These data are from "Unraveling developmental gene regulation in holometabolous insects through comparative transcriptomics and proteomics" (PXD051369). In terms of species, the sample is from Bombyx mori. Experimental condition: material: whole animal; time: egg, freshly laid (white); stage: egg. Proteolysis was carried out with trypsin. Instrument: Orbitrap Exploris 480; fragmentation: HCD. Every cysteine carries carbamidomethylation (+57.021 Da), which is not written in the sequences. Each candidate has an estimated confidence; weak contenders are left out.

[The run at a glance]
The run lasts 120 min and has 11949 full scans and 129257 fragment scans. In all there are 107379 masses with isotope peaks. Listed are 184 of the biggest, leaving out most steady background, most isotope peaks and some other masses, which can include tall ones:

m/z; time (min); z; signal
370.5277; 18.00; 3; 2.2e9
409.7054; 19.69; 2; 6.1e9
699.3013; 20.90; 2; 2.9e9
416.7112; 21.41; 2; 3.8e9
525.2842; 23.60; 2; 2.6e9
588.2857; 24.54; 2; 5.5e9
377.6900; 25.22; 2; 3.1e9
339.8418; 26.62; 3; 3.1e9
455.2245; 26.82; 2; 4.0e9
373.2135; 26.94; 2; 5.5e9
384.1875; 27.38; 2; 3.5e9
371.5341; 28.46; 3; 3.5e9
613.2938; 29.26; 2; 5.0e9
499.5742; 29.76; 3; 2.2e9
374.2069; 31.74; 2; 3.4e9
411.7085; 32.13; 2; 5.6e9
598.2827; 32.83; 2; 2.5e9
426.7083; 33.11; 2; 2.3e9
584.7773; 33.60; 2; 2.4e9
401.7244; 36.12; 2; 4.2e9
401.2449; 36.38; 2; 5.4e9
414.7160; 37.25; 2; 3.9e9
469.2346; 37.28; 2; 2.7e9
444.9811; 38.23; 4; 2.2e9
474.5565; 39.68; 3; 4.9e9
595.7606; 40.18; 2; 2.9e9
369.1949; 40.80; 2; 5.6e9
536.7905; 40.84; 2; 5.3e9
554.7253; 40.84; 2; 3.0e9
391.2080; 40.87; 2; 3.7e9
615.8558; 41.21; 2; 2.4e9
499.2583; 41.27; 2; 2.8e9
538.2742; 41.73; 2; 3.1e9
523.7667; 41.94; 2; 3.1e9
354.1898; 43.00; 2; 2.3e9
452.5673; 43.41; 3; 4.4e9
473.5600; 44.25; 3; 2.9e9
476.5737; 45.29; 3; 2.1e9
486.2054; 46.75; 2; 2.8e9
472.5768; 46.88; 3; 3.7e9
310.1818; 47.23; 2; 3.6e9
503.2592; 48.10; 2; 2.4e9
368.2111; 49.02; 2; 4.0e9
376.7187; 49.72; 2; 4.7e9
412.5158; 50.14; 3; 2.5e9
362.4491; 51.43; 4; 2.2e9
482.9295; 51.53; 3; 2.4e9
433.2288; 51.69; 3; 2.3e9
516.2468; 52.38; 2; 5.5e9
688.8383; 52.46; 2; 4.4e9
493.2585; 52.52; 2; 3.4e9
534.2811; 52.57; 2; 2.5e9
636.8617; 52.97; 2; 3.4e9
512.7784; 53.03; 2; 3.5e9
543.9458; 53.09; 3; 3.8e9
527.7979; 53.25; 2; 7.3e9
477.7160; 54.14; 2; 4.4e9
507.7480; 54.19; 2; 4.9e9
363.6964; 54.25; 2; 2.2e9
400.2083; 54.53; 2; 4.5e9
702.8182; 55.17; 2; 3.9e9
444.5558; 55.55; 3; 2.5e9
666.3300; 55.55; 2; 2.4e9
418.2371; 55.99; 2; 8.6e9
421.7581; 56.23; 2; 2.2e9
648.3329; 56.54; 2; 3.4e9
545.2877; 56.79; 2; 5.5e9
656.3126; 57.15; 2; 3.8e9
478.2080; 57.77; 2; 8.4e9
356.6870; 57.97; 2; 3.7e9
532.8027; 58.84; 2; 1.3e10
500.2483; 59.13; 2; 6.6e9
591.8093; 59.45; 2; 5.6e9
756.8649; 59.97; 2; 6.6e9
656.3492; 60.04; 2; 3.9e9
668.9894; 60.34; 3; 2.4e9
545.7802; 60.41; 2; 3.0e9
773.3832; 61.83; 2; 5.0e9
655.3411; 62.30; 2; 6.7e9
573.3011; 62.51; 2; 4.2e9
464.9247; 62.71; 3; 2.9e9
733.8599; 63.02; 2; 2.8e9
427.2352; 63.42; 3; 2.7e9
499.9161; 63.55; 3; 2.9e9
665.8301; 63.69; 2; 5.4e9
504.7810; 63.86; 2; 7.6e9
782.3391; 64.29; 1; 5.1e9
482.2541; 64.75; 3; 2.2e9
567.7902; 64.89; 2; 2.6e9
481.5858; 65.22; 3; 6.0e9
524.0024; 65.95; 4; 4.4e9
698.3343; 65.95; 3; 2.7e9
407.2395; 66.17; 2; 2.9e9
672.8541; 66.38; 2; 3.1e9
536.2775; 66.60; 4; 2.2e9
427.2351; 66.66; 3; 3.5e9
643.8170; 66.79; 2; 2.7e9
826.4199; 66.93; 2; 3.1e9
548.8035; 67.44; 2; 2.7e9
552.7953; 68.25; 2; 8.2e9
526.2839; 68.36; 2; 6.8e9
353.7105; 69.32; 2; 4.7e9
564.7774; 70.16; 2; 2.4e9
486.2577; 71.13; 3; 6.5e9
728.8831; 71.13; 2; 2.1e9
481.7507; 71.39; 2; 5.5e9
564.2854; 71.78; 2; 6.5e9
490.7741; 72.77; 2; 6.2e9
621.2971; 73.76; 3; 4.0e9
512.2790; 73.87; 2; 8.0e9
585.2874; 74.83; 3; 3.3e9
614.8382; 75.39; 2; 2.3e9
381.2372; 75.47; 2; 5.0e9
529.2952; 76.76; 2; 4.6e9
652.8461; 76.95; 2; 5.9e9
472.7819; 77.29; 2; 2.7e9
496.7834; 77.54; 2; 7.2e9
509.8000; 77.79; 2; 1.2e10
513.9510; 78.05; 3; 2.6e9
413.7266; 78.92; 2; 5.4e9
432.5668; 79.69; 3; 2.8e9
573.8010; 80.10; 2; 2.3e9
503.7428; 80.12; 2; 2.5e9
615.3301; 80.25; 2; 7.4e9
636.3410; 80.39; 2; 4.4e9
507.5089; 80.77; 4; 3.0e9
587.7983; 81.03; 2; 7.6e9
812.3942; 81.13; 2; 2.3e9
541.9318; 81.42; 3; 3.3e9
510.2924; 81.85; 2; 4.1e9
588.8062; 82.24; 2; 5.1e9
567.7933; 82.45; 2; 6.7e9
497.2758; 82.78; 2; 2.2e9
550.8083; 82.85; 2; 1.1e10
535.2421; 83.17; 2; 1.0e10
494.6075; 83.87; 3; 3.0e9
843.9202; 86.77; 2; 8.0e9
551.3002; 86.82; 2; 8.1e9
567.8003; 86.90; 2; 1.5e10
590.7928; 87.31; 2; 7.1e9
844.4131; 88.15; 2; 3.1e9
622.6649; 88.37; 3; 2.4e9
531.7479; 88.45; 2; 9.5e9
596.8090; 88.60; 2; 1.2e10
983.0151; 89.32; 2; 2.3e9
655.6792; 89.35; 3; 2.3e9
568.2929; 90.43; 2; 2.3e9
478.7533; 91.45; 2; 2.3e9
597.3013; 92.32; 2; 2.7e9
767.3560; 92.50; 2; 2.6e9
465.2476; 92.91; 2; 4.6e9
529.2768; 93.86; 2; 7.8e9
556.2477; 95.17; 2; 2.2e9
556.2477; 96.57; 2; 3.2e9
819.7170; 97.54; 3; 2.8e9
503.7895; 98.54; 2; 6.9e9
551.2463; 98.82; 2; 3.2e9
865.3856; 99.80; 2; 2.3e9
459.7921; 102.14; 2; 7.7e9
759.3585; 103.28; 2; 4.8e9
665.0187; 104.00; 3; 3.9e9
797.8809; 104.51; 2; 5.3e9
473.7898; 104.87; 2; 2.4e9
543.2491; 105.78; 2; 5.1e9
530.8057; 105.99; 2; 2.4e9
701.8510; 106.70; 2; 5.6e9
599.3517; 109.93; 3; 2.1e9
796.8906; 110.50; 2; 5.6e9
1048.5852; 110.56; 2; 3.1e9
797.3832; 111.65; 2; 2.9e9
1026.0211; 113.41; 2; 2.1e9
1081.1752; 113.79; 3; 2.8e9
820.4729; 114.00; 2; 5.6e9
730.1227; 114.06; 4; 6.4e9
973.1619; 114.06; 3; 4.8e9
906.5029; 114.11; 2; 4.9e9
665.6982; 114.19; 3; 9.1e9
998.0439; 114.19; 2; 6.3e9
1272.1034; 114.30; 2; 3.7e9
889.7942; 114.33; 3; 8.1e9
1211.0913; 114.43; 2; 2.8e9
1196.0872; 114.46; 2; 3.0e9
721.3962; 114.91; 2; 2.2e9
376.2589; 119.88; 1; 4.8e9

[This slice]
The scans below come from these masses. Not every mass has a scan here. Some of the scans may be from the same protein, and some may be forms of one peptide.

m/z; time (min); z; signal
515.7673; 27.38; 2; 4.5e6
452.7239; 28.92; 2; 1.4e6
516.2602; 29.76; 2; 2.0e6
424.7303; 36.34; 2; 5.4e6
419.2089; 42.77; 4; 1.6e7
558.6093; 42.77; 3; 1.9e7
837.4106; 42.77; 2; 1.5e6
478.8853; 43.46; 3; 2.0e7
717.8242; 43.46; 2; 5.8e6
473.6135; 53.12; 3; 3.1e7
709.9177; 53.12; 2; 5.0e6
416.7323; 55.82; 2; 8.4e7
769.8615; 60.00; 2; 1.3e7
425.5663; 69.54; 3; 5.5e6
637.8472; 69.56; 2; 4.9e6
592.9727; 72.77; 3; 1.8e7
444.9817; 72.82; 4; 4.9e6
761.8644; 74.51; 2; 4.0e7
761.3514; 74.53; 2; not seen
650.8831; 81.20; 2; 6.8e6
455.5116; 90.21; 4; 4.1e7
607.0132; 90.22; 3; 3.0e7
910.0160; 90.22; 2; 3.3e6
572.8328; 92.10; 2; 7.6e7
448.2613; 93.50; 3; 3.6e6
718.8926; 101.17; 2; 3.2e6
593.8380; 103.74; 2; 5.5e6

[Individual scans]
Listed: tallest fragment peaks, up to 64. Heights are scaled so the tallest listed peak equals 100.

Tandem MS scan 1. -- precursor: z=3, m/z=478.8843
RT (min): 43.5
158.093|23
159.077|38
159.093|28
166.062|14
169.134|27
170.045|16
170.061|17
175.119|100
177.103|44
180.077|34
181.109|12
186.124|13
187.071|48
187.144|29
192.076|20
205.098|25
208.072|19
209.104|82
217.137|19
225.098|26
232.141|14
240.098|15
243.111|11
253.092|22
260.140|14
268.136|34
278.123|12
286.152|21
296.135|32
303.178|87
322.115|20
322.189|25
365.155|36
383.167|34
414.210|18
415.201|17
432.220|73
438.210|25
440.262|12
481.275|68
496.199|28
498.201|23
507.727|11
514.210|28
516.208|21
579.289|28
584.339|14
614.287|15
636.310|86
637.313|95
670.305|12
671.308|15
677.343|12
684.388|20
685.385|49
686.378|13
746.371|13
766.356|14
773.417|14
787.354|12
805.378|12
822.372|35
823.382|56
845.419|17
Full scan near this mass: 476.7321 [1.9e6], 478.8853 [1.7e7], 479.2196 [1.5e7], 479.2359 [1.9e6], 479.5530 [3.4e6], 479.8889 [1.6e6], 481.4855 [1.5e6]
Candidate: AHSSMVGEGFEQR
Reliability: near certain
From: Phosphoglycerate kinase (A0A8R2AUN3)
Annotation:
ion	m/z
y1-NH3	158.09
GE-CO internal	159.08
y1	175.12
GF-CO internal	177.10
a2	181.11
GE internal	187.07
GF internal	205.10
b2	209.10
HS internal	225.10
b3-H2O	278.12
y2-NH3	286.15
b3	296.14
y2	303.18
b4-H2O	365.16
b4	383.17
y3-H2O	414.21
y3	432.22
b5-H2O	496.20
b5	514.21
y4	579.29
y5	636.31
b7	670.31
y7	822.37

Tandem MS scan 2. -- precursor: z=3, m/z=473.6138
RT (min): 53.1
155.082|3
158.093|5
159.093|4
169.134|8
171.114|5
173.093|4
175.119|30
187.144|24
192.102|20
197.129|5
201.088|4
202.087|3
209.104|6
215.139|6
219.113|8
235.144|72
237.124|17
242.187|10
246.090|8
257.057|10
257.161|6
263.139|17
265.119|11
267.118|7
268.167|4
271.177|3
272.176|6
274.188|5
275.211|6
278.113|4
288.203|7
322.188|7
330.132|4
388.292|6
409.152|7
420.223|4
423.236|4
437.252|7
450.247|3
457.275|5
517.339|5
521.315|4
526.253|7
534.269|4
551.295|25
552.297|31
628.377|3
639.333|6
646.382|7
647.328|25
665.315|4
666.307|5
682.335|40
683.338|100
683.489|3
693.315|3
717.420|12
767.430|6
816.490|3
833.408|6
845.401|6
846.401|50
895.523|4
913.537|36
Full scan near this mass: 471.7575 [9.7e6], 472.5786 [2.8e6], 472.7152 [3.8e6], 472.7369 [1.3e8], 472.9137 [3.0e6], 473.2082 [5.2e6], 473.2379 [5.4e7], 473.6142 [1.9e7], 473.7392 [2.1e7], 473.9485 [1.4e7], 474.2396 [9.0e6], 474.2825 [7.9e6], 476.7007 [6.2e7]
Candidate: YTLKPVAEELKK
Reliability: near certain
From: Phosphoglycerate kinase (A0A8R2AUN3)
Annotation:
ion	m/z
a2	237.12
b2	265.12
y2	275.21
y3	388.29
y8++	457.28
y4	517.34
y9++	521.32
y5-H2O	628.38
y5	646.38
y6	717.42
y7	816.49
y8-H2O	895.52
y8	913.54

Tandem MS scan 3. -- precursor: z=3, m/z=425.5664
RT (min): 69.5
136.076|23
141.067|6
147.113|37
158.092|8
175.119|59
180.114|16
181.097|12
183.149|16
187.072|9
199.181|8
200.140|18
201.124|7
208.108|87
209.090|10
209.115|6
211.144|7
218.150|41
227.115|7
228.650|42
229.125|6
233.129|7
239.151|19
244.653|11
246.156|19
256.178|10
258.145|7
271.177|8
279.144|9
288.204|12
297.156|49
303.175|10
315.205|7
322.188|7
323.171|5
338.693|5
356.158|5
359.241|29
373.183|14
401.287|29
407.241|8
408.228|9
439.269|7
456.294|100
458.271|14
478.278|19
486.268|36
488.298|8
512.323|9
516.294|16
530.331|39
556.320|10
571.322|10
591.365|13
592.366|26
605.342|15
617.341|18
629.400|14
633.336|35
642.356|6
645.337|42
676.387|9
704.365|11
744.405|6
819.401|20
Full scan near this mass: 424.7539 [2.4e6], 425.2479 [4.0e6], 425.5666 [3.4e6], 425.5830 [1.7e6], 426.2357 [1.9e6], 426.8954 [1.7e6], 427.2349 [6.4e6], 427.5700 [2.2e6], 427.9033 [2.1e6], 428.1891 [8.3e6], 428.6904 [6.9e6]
Candidate: SRELFADPIAR
Reliability: near certain
From: Phosphoglycerate kinase (A0A8R2AUN3)
Annotation:
ion	m/z
y1-NH3	158.09
y1	175.12
b2-NH3	227.12
y4++	228.65
y2	246.16
b3-NH3	356.16
y3	359.24
b3	373.18
y4-NH3	439.27
y4	456.29
a4	458.27
b4	486.27
y5	571.32
a5	605.34
b5	633.34
y6	642.36
b7	819.40

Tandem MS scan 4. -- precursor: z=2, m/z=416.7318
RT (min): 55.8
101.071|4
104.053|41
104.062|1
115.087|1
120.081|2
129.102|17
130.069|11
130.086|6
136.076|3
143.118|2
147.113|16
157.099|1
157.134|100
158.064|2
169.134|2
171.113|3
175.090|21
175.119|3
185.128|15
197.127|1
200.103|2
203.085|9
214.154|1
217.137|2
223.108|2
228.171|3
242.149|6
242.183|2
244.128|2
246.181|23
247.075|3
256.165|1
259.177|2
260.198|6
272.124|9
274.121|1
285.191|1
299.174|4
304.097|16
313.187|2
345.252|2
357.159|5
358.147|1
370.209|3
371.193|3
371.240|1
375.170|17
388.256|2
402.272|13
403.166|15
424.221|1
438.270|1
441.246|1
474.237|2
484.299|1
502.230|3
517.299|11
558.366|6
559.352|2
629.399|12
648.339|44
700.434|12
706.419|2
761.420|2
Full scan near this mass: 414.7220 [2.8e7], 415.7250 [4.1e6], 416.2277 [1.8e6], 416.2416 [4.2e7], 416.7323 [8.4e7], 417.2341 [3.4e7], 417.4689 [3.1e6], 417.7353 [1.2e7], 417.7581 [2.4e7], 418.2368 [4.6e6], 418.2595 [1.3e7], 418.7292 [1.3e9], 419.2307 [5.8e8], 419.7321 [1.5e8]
Candidate: AIMDGVVK
Reliability: near certain
From: Phosphoglycerate kinase (A0A8R2AUN3)
Annotation:
ion	m/z
Imm-M	104.05
y1-H2O	129.10
y1-NH3	130.09
y1	147.11
GV internal	157.10
a2	157.13
b2	185.13
y2-H2O	228.17
y2	246.18
MD internal	247.08
GVV internal	256.17
DGV internal	272.12
MDG internal	304.10
y3	345.25
DGVV internal	371.19
y4	402.27
MDGV internal	403.17
y5	517.30
y6	648.34
y7	761.42

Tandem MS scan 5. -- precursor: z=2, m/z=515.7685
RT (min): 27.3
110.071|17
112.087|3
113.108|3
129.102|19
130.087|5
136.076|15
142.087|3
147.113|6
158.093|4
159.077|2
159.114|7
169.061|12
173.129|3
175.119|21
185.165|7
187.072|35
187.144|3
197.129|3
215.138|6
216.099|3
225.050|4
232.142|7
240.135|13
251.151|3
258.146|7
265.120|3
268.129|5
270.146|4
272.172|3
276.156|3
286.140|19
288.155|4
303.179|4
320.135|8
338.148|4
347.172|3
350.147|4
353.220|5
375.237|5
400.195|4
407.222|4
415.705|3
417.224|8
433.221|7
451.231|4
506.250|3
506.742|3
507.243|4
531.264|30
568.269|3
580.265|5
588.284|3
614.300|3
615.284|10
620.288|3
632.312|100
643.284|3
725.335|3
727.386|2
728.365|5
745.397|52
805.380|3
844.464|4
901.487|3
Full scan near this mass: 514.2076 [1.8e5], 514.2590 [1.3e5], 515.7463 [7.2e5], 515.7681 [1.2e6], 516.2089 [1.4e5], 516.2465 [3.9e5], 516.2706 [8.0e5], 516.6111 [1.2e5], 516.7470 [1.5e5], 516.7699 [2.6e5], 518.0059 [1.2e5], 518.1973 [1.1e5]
Candidate: EGVITNNQR
Reliability: near certain
From: Phosphoglycerate kinase (A0A8R2AUN3)
Annotation:
ion	m/z
Imm-R-NH3	112.09
y1-NH3	158.09
a2	159.08
b2-H2O	169.06
y1	175.12
b2	187.07
IT-CO internal	187.14
IT-H2O internal	197.13
IT internal	215.14
TN internal	216.10
a3	258.15
b3-H2O	268.13
b3	286.14
y2	303.18
y3-NH3	400.20
y3	417.22
y4	531.26
y5-H2O	614.30
y5-NH3	615.28
y5	632.31
y6-H2O	727.39
b7	728.37
y6	745.40
y7	844.46
y8	901.49

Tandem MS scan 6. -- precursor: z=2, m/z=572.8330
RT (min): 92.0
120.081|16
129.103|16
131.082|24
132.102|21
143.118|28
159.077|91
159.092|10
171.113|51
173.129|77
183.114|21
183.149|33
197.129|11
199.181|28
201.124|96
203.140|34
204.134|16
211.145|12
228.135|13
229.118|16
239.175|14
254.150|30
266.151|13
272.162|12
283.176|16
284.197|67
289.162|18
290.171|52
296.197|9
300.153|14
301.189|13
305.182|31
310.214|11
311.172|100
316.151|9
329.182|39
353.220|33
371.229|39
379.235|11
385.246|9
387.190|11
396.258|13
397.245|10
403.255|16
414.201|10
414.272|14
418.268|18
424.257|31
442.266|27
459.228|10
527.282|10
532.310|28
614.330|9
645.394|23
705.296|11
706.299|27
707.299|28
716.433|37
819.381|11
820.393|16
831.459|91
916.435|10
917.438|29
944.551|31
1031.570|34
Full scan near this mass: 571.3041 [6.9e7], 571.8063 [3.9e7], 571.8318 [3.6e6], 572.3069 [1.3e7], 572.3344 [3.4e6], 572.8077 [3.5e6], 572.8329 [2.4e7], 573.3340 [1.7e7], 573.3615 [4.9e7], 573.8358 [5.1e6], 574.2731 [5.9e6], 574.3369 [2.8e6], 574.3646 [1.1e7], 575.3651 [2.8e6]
Candidate: LSIDALNLTGK
Reliability: near certain
From: Phosphoglycerate kinase (A0A8R2AUN3)
Annotation:
ion	m/z
y1-H2O	129.10
a2	173.13
b2-H2O	183.11
b2	201.12
y2	204.13
LTG-H2O internal	254.15
LTG internal	272.16
b3-H2O	296.20
y3	305.18
NLT-H2O internal	311.17
SID internal	316.15
NLT internal	329.18
SIDA internal	387.19
DALN internal	414.20
y4	418.27
LNLT internal	442.27
y5	532.31
y6	645.39
y7	716.43
y8	831.46
y9	944.55
y10	1031.57

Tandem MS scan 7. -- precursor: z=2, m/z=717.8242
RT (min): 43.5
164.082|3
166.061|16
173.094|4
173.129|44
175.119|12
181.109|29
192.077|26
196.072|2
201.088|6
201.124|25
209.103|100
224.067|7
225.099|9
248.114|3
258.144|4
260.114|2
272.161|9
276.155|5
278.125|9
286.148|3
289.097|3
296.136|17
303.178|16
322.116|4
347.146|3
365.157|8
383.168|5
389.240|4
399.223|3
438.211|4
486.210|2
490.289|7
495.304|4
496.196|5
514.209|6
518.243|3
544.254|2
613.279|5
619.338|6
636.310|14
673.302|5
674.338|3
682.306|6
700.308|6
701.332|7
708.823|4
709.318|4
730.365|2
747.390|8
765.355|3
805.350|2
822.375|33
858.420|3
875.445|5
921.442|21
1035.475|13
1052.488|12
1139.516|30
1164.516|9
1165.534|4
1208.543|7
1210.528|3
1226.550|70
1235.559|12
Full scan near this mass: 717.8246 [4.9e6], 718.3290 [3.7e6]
Same neutral mass as scan 1, in a different charge state and at about the same time. Recurring here: scan 1's b2, b3, b4, b5, y1, y2, y5 and y7.
Candidate: AHSSMVGEGFEQR
Reliability: near certain
From: Phosphoglycerate kinase (A0A8R2AUN3)
Annotation:
ion	m/z
y1	175.12
a2	181.11
b2	209.10
HS internal	225.10
b3-H2O	278.13
y2-NH3	286.15
b3	296.14
y2	303.18
b4-H2O	365.16
b4	383.17
a5	486.21
b5-H2O	496.20
b5	514.21
b6	613.28
y5	636.31
y12-H2O++	673.30
y12++	682.31
precursor-H2O++	708.82
precursor-NH3++	709.32
y6	765.36
y7-NH3	805.35
y7	822.38
y8	921.44
y9	1052.49
y10	1139.52
y11-H2O	1208.54
y11	1226.55
Probable co-eluting peptide: SLAECQQETLEK, charge 2, m/z 718.34; its peaks: b2 201.12, b3 272.16, y2 276.16, y3 389.24, y4 490.29, y6 747.39, y7 875.45, y8 1035.48, y9 1164.52, y10 1235.56

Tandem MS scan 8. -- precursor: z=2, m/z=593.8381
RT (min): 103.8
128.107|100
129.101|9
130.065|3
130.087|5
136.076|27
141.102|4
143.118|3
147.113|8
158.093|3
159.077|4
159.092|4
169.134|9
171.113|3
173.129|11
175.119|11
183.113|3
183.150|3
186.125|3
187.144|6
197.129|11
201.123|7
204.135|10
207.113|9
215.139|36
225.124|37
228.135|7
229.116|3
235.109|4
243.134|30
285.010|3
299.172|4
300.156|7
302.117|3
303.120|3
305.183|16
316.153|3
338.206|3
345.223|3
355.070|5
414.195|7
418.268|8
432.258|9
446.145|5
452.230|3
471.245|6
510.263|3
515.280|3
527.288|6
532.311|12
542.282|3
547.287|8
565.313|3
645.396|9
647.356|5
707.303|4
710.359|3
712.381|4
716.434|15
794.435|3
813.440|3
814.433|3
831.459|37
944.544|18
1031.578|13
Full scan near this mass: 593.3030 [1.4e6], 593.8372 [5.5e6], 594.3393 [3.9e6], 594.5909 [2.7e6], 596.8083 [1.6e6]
Compared with scan 6, this peptide measures about 42.01 Da heavier. Recurring here: scan 6's y3, y4, y5, y6, y7, y8, y9 and y10. Moved by the same mass: that scan's b2 to 243.13.
Candidate: [+42.0106]-LSIDALNLTGK
Reliability: very likely
From: Phosphoglycerate kinase (A0A8R2AUN3)
Annotation:
ion	m/z
a1	128.11
y1-H2O	129.10
y1-NH3	130.09
y1	147.11
TG internal	159.08
SI-CO internal	173.13
SI-H2O internal	183.11
y2-H2O	186.13
SI internal	201.12
y2	204.14
a2	215.14
b2-H2O	225.12
LN internal	228.14
b2	243.13
ALN internal	299.17
IDA internal	300.16
y3	305.18
SID internal	316.15
b3-H2O	338.21
y4	418.27
b4	471.25
y5-NH3	515.28
y5	532.31
b5	542.28
y6	645.40
y7	716.43
y8-NH3	814.43
y8	831.46
y9	944.54
y10	1031.58

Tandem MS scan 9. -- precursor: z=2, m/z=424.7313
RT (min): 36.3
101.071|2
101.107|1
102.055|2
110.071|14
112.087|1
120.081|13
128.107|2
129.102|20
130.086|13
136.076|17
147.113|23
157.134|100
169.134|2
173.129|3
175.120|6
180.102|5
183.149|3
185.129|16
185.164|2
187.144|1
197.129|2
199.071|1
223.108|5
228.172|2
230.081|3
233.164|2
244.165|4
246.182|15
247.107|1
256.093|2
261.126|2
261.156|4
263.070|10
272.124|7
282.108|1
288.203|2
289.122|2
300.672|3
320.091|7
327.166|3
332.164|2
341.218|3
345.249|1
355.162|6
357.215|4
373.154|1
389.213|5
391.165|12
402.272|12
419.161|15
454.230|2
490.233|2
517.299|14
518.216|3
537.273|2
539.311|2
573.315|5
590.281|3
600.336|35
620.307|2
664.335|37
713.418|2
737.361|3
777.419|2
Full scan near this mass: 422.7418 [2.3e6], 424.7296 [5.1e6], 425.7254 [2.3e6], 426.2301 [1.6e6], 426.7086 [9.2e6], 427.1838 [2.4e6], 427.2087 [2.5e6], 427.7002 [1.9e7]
Relative to scan 4, this peptide measures about 16.00 Da heavier. Shared peaks include that scan's b2, y1, y2, y3, y4 and y5. Shifted by that mass: that scan's y6 to 664.34, y7 to 777.42.
Candidate: AIM[+15.9949]DGVVK
Reliability: near certain
From: Phosphoglycerate kinase (A0A8R2AUN3)
Annotation:
ion	m/z
Imm-K	101.11
y1-H2O	129.10
y1-NH3	130.09
y1	147.11
a2	157.13
b2	185.13
y2-H2O	228.17
y2	246.18
IM[+15.9949] internal	261.13
M[+15.9949]D internal	263.07
DGV internal	272.12
M[+15.9949]DG internal	320.09
b3	332.16
y3	345.25
y7-CH4SO++	357.22
y7++	389.21
y4	402.27
M[+15.9949]DGV internal	419.16
y5	517.30
y6-CH4SO	600.34
y6	664.34
y7-CH4SO	713.42
y7	777.42

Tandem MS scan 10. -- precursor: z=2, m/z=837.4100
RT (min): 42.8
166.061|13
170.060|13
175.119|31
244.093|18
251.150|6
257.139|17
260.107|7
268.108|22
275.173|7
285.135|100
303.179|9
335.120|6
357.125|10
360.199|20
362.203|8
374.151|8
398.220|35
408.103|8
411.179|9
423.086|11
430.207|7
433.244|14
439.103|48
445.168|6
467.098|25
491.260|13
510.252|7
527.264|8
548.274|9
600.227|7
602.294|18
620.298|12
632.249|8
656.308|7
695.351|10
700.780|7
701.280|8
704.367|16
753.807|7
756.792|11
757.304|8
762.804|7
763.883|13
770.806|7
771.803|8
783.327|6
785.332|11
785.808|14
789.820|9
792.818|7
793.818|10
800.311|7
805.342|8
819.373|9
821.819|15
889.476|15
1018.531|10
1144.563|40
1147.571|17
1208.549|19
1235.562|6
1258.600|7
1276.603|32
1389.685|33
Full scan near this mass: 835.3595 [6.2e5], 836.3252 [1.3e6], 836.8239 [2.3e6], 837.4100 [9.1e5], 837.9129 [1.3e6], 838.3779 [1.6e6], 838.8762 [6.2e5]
Candidate: FHIEEEGKGVDASGAK
Reliability: near certain
From: Phosphoglycerate kinase (A0A8R2AUN3)
Annotation:
ion	m/z
HI internal	251.15
a2	257.14
y3	275.17
b2	285.14
y4	362.20
b3	398.22
y5	433.24
b4	527.26
y6	548.27
b5	656.31
y14++	695.35
y8	704.37
y15++	763.88
b6	785.33
y10	889.48
y11	1018.53
y12	1147.57
y13-H2O	1258.60
y13	1276.60
y14	1389.69

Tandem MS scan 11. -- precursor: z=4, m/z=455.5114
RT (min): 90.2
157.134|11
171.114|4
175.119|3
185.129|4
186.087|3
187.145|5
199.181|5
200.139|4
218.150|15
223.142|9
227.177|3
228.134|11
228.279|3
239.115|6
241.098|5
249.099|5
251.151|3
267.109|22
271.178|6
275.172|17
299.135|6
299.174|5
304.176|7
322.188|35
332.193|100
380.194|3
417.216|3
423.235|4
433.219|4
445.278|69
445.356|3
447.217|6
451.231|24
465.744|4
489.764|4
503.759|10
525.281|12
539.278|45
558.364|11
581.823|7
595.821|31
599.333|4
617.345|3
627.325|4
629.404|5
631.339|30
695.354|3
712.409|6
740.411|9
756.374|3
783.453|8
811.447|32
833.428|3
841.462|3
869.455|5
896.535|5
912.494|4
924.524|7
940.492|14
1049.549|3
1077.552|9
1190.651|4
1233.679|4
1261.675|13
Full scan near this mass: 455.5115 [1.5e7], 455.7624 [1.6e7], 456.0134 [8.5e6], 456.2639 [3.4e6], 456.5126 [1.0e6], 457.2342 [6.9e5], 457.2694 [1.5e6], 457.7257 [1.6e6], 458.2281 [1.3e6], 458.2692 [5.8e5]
Candidate: ALHEPERPFLAILGGAK
Reliability: near certain
From: Phosphoglycerate kinase (A0A8R2AUN3)
Annotation:
ion	m/z
a2	157.13
LG internal	171.11
b2	185.13
GGA internal	186.09
IL-CO internal	199.18
y2-H2O	200.14
y2	218.15
y5++	223.14
IL internal	227.18
LGG internal	228.13
HE-CO internal	239.12
HE-H2O internal	249.10
LH internal	251.15
HE internal	267.11
y3	275.17
LGGA internal	299.17
b3-H2O	304.18
b3	322.19
y4	332.19
LHE internal	380.19
b7++	417.22
a4	423.24
b4-H2O	433.22
y5	445.28
b4	451.23
b8++	465.74
b9++	539.28
y6	558.36
b10++	595.82
PERPF internal	627.33
y7	629.40
b11++	631.34
PERPFL internal	740.41
b7	833.43
a9	1049.55
b9	1077.55
a11	1233.68
b11	1261.68

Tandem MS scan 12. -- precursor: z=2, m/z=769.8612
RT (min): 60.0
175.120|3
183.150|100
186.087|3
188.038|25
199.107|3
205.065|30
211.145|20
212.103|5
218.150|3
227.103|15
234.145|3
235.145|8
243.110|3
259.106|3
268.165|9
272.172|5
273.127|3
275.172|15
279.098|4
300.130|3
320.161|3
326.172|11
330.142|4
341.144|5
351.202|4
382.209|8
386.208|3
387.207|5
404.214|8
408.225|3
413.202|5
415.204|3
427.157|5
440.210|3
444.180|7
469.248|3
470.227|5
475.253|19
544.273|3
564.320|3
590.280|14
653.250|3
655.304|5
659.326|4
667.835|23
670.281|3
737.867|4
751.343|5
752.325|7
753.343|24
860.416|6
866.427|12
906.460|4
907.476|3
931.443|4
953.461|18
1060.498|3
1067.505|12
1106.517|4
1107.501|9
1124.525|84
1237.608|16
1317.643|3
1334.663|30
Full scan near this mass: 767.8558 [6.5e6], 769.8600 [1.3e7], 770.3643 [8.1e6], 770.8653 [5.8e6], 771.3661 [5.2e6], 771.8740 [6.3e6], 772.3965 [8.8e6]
Candidate: GM[+15.9949]PIGNSLYDAEGAK
Reliability: near certain
From: Phosphoglycerate kinase (A0A8R2AUN3)
Annotation:
ion	m/z
PI-CO internal	183.15
b2	205.07
PI internal	211.15
y2	218.15
GNS internal	259.11
PIG internal	268.17
y3	275.17
YD internal	279.10
b4-CH4SO	351.20
PIGN internal	382.21
y4-H2O	386.21
a4	387.21
y4	404.21
b5-CH4SO	408.23
b4	415.20
y5	475.25
y6	590.28
y13-NH3++	659.33
y13++	667.84
precursor-CH4SO++	737.87
y7	753.34
y8	866.43
b9-H2O	931.44
y9	953.46
y10	1067.51
y11-H2O	1106.52
y11-NH3	1107.50
y11	1124.53
y12	1237.61
y13-NH3	1317.64
y13	1334.66

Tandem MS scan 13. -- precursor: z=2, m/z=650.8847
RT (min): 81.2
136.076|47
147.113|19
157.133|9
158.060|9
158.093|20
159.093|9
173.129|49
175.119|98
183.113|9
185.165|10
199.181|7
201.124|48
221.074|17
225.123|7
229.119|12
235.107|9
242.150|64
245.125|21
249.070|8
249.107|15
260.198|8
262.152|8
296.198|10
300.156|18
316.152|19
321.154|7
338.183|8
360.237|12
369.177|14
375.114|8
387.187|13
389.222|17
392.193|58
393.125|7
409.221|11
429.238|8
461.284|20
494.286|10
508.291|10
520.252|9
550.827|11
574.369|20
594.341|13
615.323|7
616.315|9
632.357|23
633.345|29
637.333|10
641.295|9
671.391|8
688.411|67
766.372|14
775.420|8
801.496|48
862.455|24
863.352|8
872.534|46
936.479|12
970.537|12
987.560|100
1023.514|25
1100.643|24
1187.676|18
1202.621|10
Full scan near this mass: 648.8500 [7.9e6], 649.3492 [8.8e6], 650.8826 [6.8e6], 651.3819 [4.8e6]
Relative to scan 6, this peptide measures about 156.10 Da heavier. Recurring here: that scan's b2. Shifted by that mass: scan 6's y2 to 360.24 (y3 here), y3 to 461.28 (y4 here), y4 to 574.37 (y5 here), y5 to 688.41 (y6 here), y6 to 801.50 (y7 here).
Candidate: LSIDALNLTGKR
Reliability: near certain
From: Phosphoglycerate kinase (A0A8R2AUN3)
Annotation:
ion	m/z
y1-NH3	158.09
a2	173.13
y1	175.12
b2-H2O	183.11
b2	201.12
ID internal	229.12
b3-H2O	296.20
IDA internal	300.16
SID internal	316.15
y3	360.24
SIDA internal	387.19
b4	429.24
y4	461.28
y9++	494.29
y10++	550.83
y5	574.37
y11++	594.34
y6-NH3	671.39
y6	688.41
y7	801.50
y8	872.53
y9-NH3	970.54
y9	987.56
y10	1100.64
y11	1187.68

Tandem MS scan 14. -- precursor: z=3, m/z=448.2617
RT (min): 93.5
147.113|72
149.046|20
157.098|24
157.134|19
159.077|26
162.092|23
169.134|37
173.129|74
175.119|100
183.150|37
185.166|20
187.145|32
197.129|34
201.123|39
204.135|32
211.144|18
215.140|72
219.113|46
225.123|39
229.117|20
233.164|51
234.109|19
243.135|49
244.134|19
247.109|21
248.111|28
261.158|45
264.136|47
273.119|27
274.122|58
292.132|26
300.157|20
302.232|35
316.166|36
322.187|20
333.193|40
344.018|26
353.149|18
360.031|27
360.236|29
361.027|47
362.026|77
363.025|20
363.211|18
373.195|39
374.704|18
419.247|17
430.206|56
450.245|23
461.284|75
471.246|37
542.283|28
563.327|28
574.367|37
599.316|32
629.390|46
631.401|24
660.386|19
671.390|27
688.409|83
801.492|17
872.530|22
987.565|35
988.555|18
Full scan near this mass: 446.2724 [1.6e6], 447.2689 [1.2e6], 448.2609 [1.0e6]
Relative to scan 13, the neutral mass is about 42.01 Da heavier. The peaks in common include scan 13's y1, y3, y4, y5, y6, y7, y8 and y9. Moved by the same mass: that scan's b2 to 243.14, b4 to 471.25.
Candidate: [+42.0106]-LSIDALNLTGKR
Reliability: very likely
From: Phosphoglycerate kinase (A0A8R2AUN3)
Annotation:
ion	m/z
y1	175.12
a2	215.14
b2-H2O	225.12
b2	243.14
IDA internal	300.16
y3	360.24
y4	461.28
b4	471.25
b5	542.28
y5	574.37
y6-NH3	671.39
y6	688.41
y7	801.49
y8	872.53
y9	987.57

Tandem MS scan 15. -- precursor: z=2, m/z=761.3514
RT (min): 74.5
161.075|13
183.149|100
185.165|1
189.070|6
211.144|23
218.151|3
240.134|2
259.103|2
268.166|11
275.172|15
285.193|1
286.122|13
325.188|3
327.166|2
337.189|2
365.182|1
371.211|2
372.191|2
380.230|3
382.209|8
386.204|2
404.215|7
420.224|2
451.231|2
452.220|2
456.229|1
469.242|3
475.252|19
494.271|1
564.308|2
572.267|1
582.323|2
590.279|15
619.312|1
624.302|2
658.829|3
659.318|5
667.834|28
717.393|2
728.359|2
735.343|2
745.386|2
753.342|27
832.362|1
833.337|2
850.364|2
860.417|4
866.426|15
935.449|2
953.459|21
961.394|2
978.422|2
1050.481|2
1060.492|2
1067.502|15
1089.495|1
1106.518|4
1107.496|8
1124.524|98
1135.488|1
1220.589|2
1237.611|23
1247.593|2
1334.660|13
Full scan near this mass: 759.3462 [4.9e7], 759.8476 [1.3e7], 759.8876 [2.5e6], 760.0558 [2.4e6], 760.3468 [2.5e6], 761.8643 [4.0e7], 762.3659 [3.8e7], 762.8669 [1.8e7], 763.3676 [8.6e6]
Candidate: unidentified

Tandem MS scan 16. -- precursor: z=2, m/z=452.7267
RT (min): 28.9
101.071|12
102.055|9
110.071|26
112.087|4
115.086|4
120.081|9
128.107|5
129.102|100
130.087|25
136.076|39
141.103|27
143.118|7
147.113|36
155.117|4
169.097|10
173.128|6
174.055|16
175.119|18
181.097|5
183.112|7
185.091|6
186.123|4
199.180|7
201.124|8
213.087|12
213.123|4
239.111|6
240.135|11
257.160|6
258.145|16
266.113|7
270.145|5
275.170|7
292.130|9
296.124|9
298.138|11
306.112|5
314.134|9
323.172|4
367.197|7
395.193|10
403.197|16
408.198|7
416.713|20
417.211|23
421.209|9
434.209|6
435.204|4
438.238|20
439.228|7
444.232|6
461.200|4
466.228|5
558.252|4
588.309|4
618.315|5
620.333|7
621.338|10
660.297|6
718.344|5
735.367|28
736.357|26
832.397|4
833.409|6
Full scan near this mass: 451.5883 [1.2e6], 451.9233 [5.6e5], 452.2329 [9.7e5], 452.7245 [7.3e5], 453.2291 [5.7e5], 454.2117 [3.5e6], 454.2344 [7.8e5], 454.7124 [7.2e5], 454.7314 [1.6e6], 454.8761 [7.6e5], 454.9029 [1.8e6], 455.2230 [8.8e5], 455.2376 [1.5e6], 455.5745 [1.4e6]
Candidate: unidentified

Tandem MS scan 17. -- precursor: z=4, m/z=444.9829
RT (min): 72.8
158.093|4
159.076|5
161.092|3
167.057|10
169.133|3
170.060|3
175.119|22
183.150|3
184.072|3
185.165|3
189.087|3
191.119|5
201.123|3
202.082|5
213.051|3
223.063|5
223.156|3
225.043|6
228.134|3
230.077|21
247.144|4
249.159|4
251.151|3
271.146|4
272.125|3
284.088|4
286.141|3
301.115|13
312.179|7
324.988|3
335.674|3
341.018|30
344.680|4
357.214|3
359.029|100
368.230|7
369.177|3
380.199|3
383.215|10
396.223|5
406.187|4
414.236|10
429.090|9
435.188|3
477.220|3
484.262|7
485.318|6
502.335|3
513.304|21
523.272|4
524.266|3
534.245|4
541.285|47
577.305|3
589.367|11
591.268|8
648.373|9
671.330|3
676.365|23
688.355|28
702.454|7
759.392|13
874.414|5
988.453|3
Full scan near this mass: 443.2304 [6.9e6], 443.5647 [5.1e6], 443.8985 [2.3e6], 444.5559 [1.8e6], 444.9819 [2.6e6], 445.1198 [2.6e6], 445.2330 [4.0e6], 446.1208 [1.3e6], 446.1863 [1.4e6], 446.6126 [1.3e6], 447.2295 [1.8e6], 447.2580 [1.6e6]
Candidate: KLGDVYINDAFGTAHR
Reliability: near certain
From: Phosphoglycerate kinase (A0A8R2AUN3)
Annotation:
ion	m/z
y1-NH3	158.09
GT internal	159.08
y1	175.12
ND-CO internal	202.08
IN internal	228.13
ND internal	230.08
y5++	271.15
GDV internal	272.13
LGD internal	286.14
NDA internal	301.12
y2	312.18
y6-H2O++	335.67
y6++	344.68
y7++	380.20
y3	383.22
b4-H2O	396.22
b4	414.24
GDVY internal	435.19
y4	484.26
b5	513.30
y5-H2O	523.27
y5-NH3	524.27
y5	541.29
a6	648.37
y6-NH3	671.33
b6	676.37
y6	688.36
y7	759.39
y8	874.41
y9	988.45

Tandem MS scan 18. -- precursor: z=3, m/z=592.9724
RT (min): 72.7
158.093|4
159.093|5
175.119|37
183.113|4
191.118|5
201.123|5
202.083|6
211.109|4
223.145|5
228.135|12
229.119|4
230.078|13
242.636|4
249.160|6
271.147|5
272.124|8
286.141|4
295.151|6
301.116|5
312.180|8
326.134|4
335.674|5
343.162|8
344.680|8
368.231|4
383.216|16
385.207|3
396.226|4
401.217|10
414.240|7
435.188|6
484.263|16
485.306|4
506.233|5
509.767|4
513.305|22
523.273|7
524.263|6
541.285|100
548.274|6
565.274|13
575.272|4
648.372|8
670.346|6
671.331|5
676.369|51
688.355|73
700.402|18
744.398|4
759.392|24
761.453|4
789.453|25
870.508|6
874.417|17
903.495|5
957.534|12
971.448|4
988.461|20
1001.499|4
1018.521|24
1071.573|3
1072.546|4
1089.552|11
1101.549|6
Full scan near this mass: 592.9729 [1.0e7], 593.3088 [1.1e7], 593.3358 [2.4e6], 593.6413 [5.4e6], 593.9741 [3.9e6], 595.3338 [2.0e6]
Same neutral mass as scan 17, in a different charge state and at about the same time. The peaks in common include that scan's y4, y5, y5++, y6, y6++, y7, y8 and y9.
Candidate: KLGDVYINDAFGTAHR
Reliability: near certain
From: Phosphoglycerate kinase (A0A8R2AUN3)
Annotation:
ion	m/z
y1-NH3	158.09
y1	175.12
ND-CO internal	202.08
IN internal	228.14
ND internal	230.08
y4++	242.64
y5++	271.15
GDV internal	272.12
LGD internal	286.14
y2-NH3	295.15
NDA internal	301.12
y2	312.18
y6-H2O++	335.67
IND internal	343.16
y6++	344.68
y3	383.22
LGDV internal	385.21
b4-H2O	396.23
b4	414.24
GDVY internal	435.19
y4	484.26
a5	485.31
b9++	509.77
b5	513.31
y5-H2O	523.27
y5-NH3	524.26
y5	541.29
a6	648.37
y6-H2O	670.35
y6-NH3	671.33
b6	676.37
y6	688.36
y7	759.39
a7	761.45
b7	789.45
y8	874.42
b8	903.50
y9	988.46
b9-NH3	1001.50
b9	1018.52
b10	1089.55
y10	1101.55

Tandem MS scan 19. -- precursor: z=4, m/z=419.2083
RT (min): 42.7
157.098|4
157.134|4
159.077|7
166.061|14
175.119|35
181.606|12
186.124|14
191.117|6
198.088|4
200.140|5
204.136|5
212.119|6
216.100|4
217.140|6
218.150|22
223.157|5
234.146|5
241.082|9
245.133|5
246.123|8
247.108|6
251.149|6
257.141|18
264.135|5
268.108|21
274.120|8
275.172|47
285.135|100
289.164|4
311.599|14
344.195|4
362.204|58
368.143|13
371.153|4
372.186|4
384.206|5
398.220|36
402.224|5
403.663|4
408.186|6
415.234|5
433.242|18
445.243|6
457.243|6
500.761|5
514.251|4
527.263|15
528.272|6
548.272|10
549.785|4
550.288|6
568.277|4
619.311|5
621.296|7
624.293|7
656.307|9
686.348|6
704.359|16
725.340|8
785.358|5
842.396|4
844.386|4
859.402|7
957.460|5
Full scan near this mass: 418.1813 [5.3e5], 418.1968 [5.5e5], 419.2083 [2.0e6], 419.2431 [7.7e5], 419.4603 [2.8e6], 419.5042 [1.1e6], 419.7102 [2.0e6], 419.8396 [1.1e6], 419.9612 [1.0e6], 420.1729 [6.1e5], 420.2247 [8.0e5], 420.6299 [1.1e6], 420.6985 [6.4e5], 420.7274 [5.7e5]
The same neutral mass as scan 10, in a different charge state and at about the same time. Recurring here: scan 10's b3, b4, b5, y3, y4, y5, y6 and y8.
Candidate: FHIEEEGKGVDASGAK
Reliability: near certain
From: Phosphoglycerate kinase (A0A8R2AUN3)
Annotation:
ion	m/z
GV internal	157.10
AS internal	159.08
y4++	181.61
GK internal	186.12
ASG-H2O internal	198.09
y2-H2O	200.14
ASG internal	216.10
y2	218.15
HI-CO internal	223.16
HI internal	251.15
a2	257.14
b4++	264.14
y3	275.17
b2	285.14
y4-H2O	344.20
y4	362.20
EGKG internal	372.19
b3	398.22
y5-H2O	415.23
y5	433.24
y10++	445.24
y11-H2O++	500.76
b9++	514.25
b4	527.26
y6	548.27
b11++	621.30
b5	656.31
y8-H2O	686.35
y8	704.36

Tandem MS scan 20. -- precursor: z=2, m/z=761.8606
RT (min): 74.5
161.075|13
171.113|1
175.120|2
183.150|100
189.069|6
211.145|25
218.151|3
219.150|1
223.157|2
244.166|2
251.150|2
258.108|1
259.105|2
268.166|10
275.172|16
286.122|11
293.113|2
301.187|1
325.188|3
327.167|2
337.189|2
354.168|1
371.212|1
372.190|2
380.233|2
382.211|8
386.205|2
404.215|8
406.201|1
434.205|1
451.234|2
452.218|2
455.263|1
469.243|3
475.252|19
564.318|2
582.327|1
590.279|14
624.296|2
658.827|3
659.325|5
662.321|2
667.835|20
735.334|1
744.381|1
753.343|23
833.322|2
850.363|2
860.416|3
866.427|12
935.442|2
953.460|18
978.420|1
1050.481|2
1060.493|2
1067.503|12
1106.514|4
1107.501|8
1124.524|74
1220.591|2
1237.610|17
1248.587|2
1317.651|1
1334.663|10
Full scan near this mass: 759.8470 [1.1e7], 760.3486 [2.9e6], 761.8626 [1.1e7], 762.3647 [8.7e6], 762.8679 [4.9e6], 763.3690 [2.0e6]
Compared with scan 12, this peptide measures about 16.00 Da lighter. Recurring here: scan 12's y7, y8, y9, y10, y11, y12, y13 and y13++. Shifted by that mass: scan 12's b2 to 189.07.
Candidate: GMPIGNSLYDAEGAK
Reliability: very likely
From: Phosphoglycerate kinase (A0A8R2AUN3)
Annotation:
ion	m/z
a2	161.08
IG internal	171.11
PI-CO internal	183.15
b2	189.07
PI internal	211.15
y2	218.15
AEG internal	258.11
GNS internal	259.11
PIG internal	268.17
y3	275.17
b3	286.12
IGNS internal	372.19
PIGN internal	382.21
y4-H2O	386.21
y4	404.22
PIGNS internal	469.24
y5	475.25
PIGNSL internal	582.33
y6	590.28
y13-H2O++	658.83
y13-NH3++	659.33
y13++	667.84
y7-H2O	735.33
y7	753.34
y8	866.43
y9-H2O	935.44
y9	953.46
y10-NH3	1050.48
y10	1067.50
y11-H2O	1106.51
y11-NH3	1107.50
y11	1124.52
y12-NH3	1220.59
y12	1237.61
y13	1334.66

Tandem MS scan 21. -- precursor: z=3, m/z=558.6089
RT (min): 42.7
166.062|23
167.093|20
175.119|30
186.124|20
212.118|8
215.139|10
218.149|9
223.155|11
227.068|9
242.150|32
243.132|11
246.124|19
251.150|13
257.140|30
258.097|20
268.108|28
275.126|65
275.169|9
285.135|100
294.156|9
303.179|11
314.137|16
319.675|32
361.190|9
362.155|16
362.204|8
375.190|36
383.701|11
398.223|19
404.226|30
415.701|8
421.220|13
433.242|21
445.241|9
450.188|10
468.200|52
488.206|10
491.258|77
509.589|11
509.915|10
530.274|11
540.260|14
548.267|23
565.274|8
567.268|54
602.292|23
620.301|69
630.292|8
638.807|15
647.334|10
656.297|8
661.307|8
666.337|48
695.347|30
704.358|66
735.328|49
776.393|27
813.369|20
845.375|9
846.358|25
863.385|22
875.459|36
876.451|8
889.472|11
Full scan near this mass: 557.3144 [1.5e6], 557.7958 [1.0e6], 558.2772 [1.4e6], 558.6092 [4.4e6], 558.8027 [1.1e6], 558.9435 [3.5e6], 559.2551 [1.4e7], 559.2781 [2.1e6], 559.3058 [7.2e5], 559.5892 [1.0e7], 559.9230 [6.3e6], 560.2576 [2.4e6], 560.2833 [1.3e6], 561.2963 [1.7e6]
Same neutral mass as scan 10, in a different charge state and at about the same time. The peaks in common include scan 10's b5, y3, y4, y5, y6, y8, y10 and y14++.
Candidate: FHIEEEGKGVDASGAK
Reliability: near certain
From: Phosphoglycerate kinase (A0A8R2AUN3)
Annotation:
ion	m/z
y2	218.15
a2	257.14
y3	275.17
b2	285.14
y4	362.20
b3	398.22
y5	433.24
y10++	445.24
y15+++	509.59
y6	548.27
y12-H2O++	565.27
y13-NH3++	630.29
y13++	638.81
y7	647.33
b5	656.30
y14++	695.35
y8	704.36
y10	889.47

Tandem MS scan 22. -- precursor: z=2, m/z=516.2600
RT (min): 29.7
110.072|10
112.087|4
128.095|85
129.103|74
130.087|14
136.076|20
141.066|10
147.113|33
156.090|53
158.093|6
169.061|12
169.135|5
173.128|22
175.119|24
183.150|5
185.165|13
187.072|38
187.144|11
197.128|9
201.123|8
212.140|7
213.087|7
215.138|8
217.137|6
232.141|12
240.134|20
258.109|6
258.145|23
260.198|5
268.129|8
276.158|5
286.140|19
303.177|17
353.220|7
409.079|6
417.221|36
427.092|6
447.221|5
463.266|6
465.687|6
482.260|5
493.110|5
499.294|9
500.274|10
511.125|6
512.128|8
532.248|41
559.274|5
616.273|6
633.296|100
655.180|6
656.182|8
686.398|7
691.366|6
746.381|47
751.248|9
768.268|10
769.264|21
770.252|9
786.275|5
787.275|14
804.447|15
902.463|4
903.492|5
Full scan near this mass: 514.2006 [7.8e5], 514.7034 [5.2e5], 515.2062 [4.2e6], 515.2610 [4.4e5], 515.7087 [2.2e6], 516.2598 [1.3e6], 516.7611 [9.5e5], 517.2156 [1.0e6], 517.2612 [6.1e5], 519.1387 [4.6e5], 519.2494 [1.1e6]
Compared with scan 5, this peptide measures about 0.98 Da heavier. The peaks in common include scan 5's b2, b3, y1, y2 and y3. Shifted by that mass: that scan's y4 to 532.25, y5 to 633.30, y6 to 746.38, y8 to 902.46.
Candidate: EGVITN[+0.9840]NQR
Reliability: very likely
Other contenders: EGVITNN[+0.9840]QR (long shot)
These differ only in where the modification sits.
From: Phosphoglycerate kinase (A0A8R2AUN3)
Annotation for the leading candidate:
ion	m/z
Imm-R-NH3	112.09
y1-NH3	158.09
b2-H2O	169.06
y1	175.12
b2	187.07
a3	258.15
b3-H2O	268.13
b3	286.14
y2	303.18
y3	417.22
b5-H2O	482.26
b5	500.27
y4	532.25
y5-NH3	616.27
y5	633.30
y6	746.38
y8	902.46

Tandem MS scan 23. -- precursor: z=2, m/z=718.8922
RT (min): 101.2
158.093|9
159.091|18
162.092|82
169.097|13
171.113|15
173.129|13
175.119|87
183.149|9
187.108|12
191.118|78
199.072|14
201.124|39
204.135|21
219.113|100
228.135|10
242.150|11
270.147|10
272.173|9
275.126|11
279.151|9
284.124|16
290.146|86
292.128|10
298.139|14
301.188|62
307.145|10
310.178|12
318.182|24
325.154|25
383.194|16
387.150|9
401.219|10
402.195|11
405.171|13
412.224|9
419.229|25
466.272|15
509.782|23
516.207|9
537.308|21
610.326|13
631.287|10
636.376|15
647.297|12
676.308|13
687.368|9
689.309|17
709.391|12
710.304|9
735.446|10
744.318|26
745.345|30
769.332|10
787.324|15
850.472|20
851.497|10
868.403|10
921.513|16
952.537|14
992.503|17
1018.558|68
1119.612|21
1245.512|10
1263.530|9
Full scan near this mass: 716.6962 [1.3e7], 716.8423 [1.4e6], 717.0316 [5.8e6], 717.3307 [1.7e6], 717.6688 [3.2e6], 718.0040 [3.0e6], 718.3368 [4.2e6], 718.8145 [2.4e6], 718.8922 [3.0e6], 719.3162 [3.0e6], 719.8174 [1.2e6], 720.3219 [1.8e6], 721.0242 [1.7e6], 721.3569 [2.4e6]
Candidate: AFVTPADVVAGVYK
Reliability: near certain
From: Homeostasis protein (IHoP, A0A1Q0AL85)
Annotation:
ion	m/z
a2	191.12
b2	219.11
VAG internal	228.14
TPA internal	270.15
PAD internal	284.12
y2	310.18
b3	318.18
PADV internal	383.19
b4-H2O	401.22
b4	419.23
y4	466.27
y10++	509.78
y5	537.31
y6	636.38
y7	735.45
y8	850.47
y9	921.51
y10	1018.56
y11	1119.61

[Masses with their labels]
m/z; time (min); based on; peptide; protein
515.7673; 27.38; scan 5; EGVITNNQR; Phosphoglycerate kinase (A0A8R2AUN3)
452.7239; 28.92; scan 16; unassigned; -
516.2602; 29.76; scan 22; EGVITN[+0.9840]NQR (site uncertain); Phosphoglycerate kinase (A0A8R2AUN3)
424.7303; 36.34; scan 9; AIM[+15.9949]DGVVK; Phosphoglycerate kinase (A0A8R2AUN3)
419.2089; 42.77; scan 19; FHIEEEGKGVDASGAK; Phosphoglycerate kinase (A0A8R2AUN3)
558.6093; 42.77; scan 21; FHIEEEGKGVDASGAK; Phosphoglycerate kinase (A0A8R2AUN3)
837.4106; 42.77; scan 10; FHIEEEGKGVDASGAK; Phosphoglycerate kinase (A0A8R2AUN3)
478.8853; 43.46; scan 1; AHSSMVGEGFEQR; Phosphoglycerate kinase (A0A8R2AUN3)
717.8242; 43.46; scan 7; AHSSMVGEGFEQR; Phosphoglycerate kinase (A0A8R2AUN3)
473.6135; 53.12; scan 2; YTLKPVAEELKK; Phosphoglycerate kinase (A0A8R2AUN3)
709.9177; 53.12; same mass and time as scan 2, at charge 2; YTLKPVAEELKK; Phosphoglycerate kinase (A0A8R2AUN3)
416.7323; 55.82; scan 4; AIMDGVVK; Phosphoglycerate kinase (A0A8R2AUN3)
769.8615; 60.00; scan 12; GM[+15.9949]PIGNSLYDAEGAK; Phosphoglycerate kinase (A0A8R2AUN3)
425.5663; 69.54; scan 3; SRELFADPIAR; Phosphoglycerate kinase (A0A8R2AUN3)
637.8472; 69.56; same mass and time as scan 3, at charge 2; SRELFADPIAR; Phosphoglycerate kinase (A0A8R2AUN3)
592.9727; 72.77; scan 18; KLGDVYINDAFGTAHR; Phosphoglycerate kinase (A0A8R2AUN3)
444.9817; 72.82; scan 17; KLGDVYINDAFGTAHR; Phosphoglycerate kinase (A0A8R2AUN3)
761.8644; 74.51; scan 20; GMPIGNSLYDAEGAK; Phosphoglycerate kinase (A0A8R2AUN3)
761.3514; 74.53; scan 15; unassigned; -
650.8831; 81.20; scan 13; LSIDALNLTGKR; Phosphoglycerate kinase (A0A8R2AUN3)
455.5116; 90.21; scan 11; ALHEPERPFLAILGGAK; Phosphoglycerate kinase (A0A8R2AUN3)
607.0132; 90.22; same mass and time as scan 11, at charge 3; ALHEPERPFLAILGGAK; Phosphoglycerate kinase (A0A8R2AUN3)
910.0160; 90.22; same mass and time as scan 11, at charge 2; ALHEPERPFLAILGGAK; Phosphoglycerate kinase (A0A8R2AUN3)
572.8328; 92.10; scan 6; LSIDALNLTGK; Phosphoglycerate kinase (A0A8R2AUN3)
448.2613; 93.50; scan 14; [+42.0106]-LSIDALNLTGKR; Phosphoglycerate kinase (A0A8R2AUN3)
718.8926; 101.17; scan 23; AFVTPADVVAGVYK; IHoP
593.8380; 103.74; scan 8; [+42.0106]-LSIDALNLTGK; Phosphoglycerate kinase (A0A8R2AUN3)

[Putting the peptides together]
- Scans 1, 2, 3, 4, 5, 6, 7, 8, 9, 10, 11, 12, 13, 14, 17, 18, 19, 20, 21 and 22: 11 peptides of Phosphoglycerate kinase (A0A8R2AUN3). These scans cover residues 6-17, 30-38, 74-85, 122-137, 154-182, 198-214, 248-262, 318-328 and 352-359 of its 415 residues.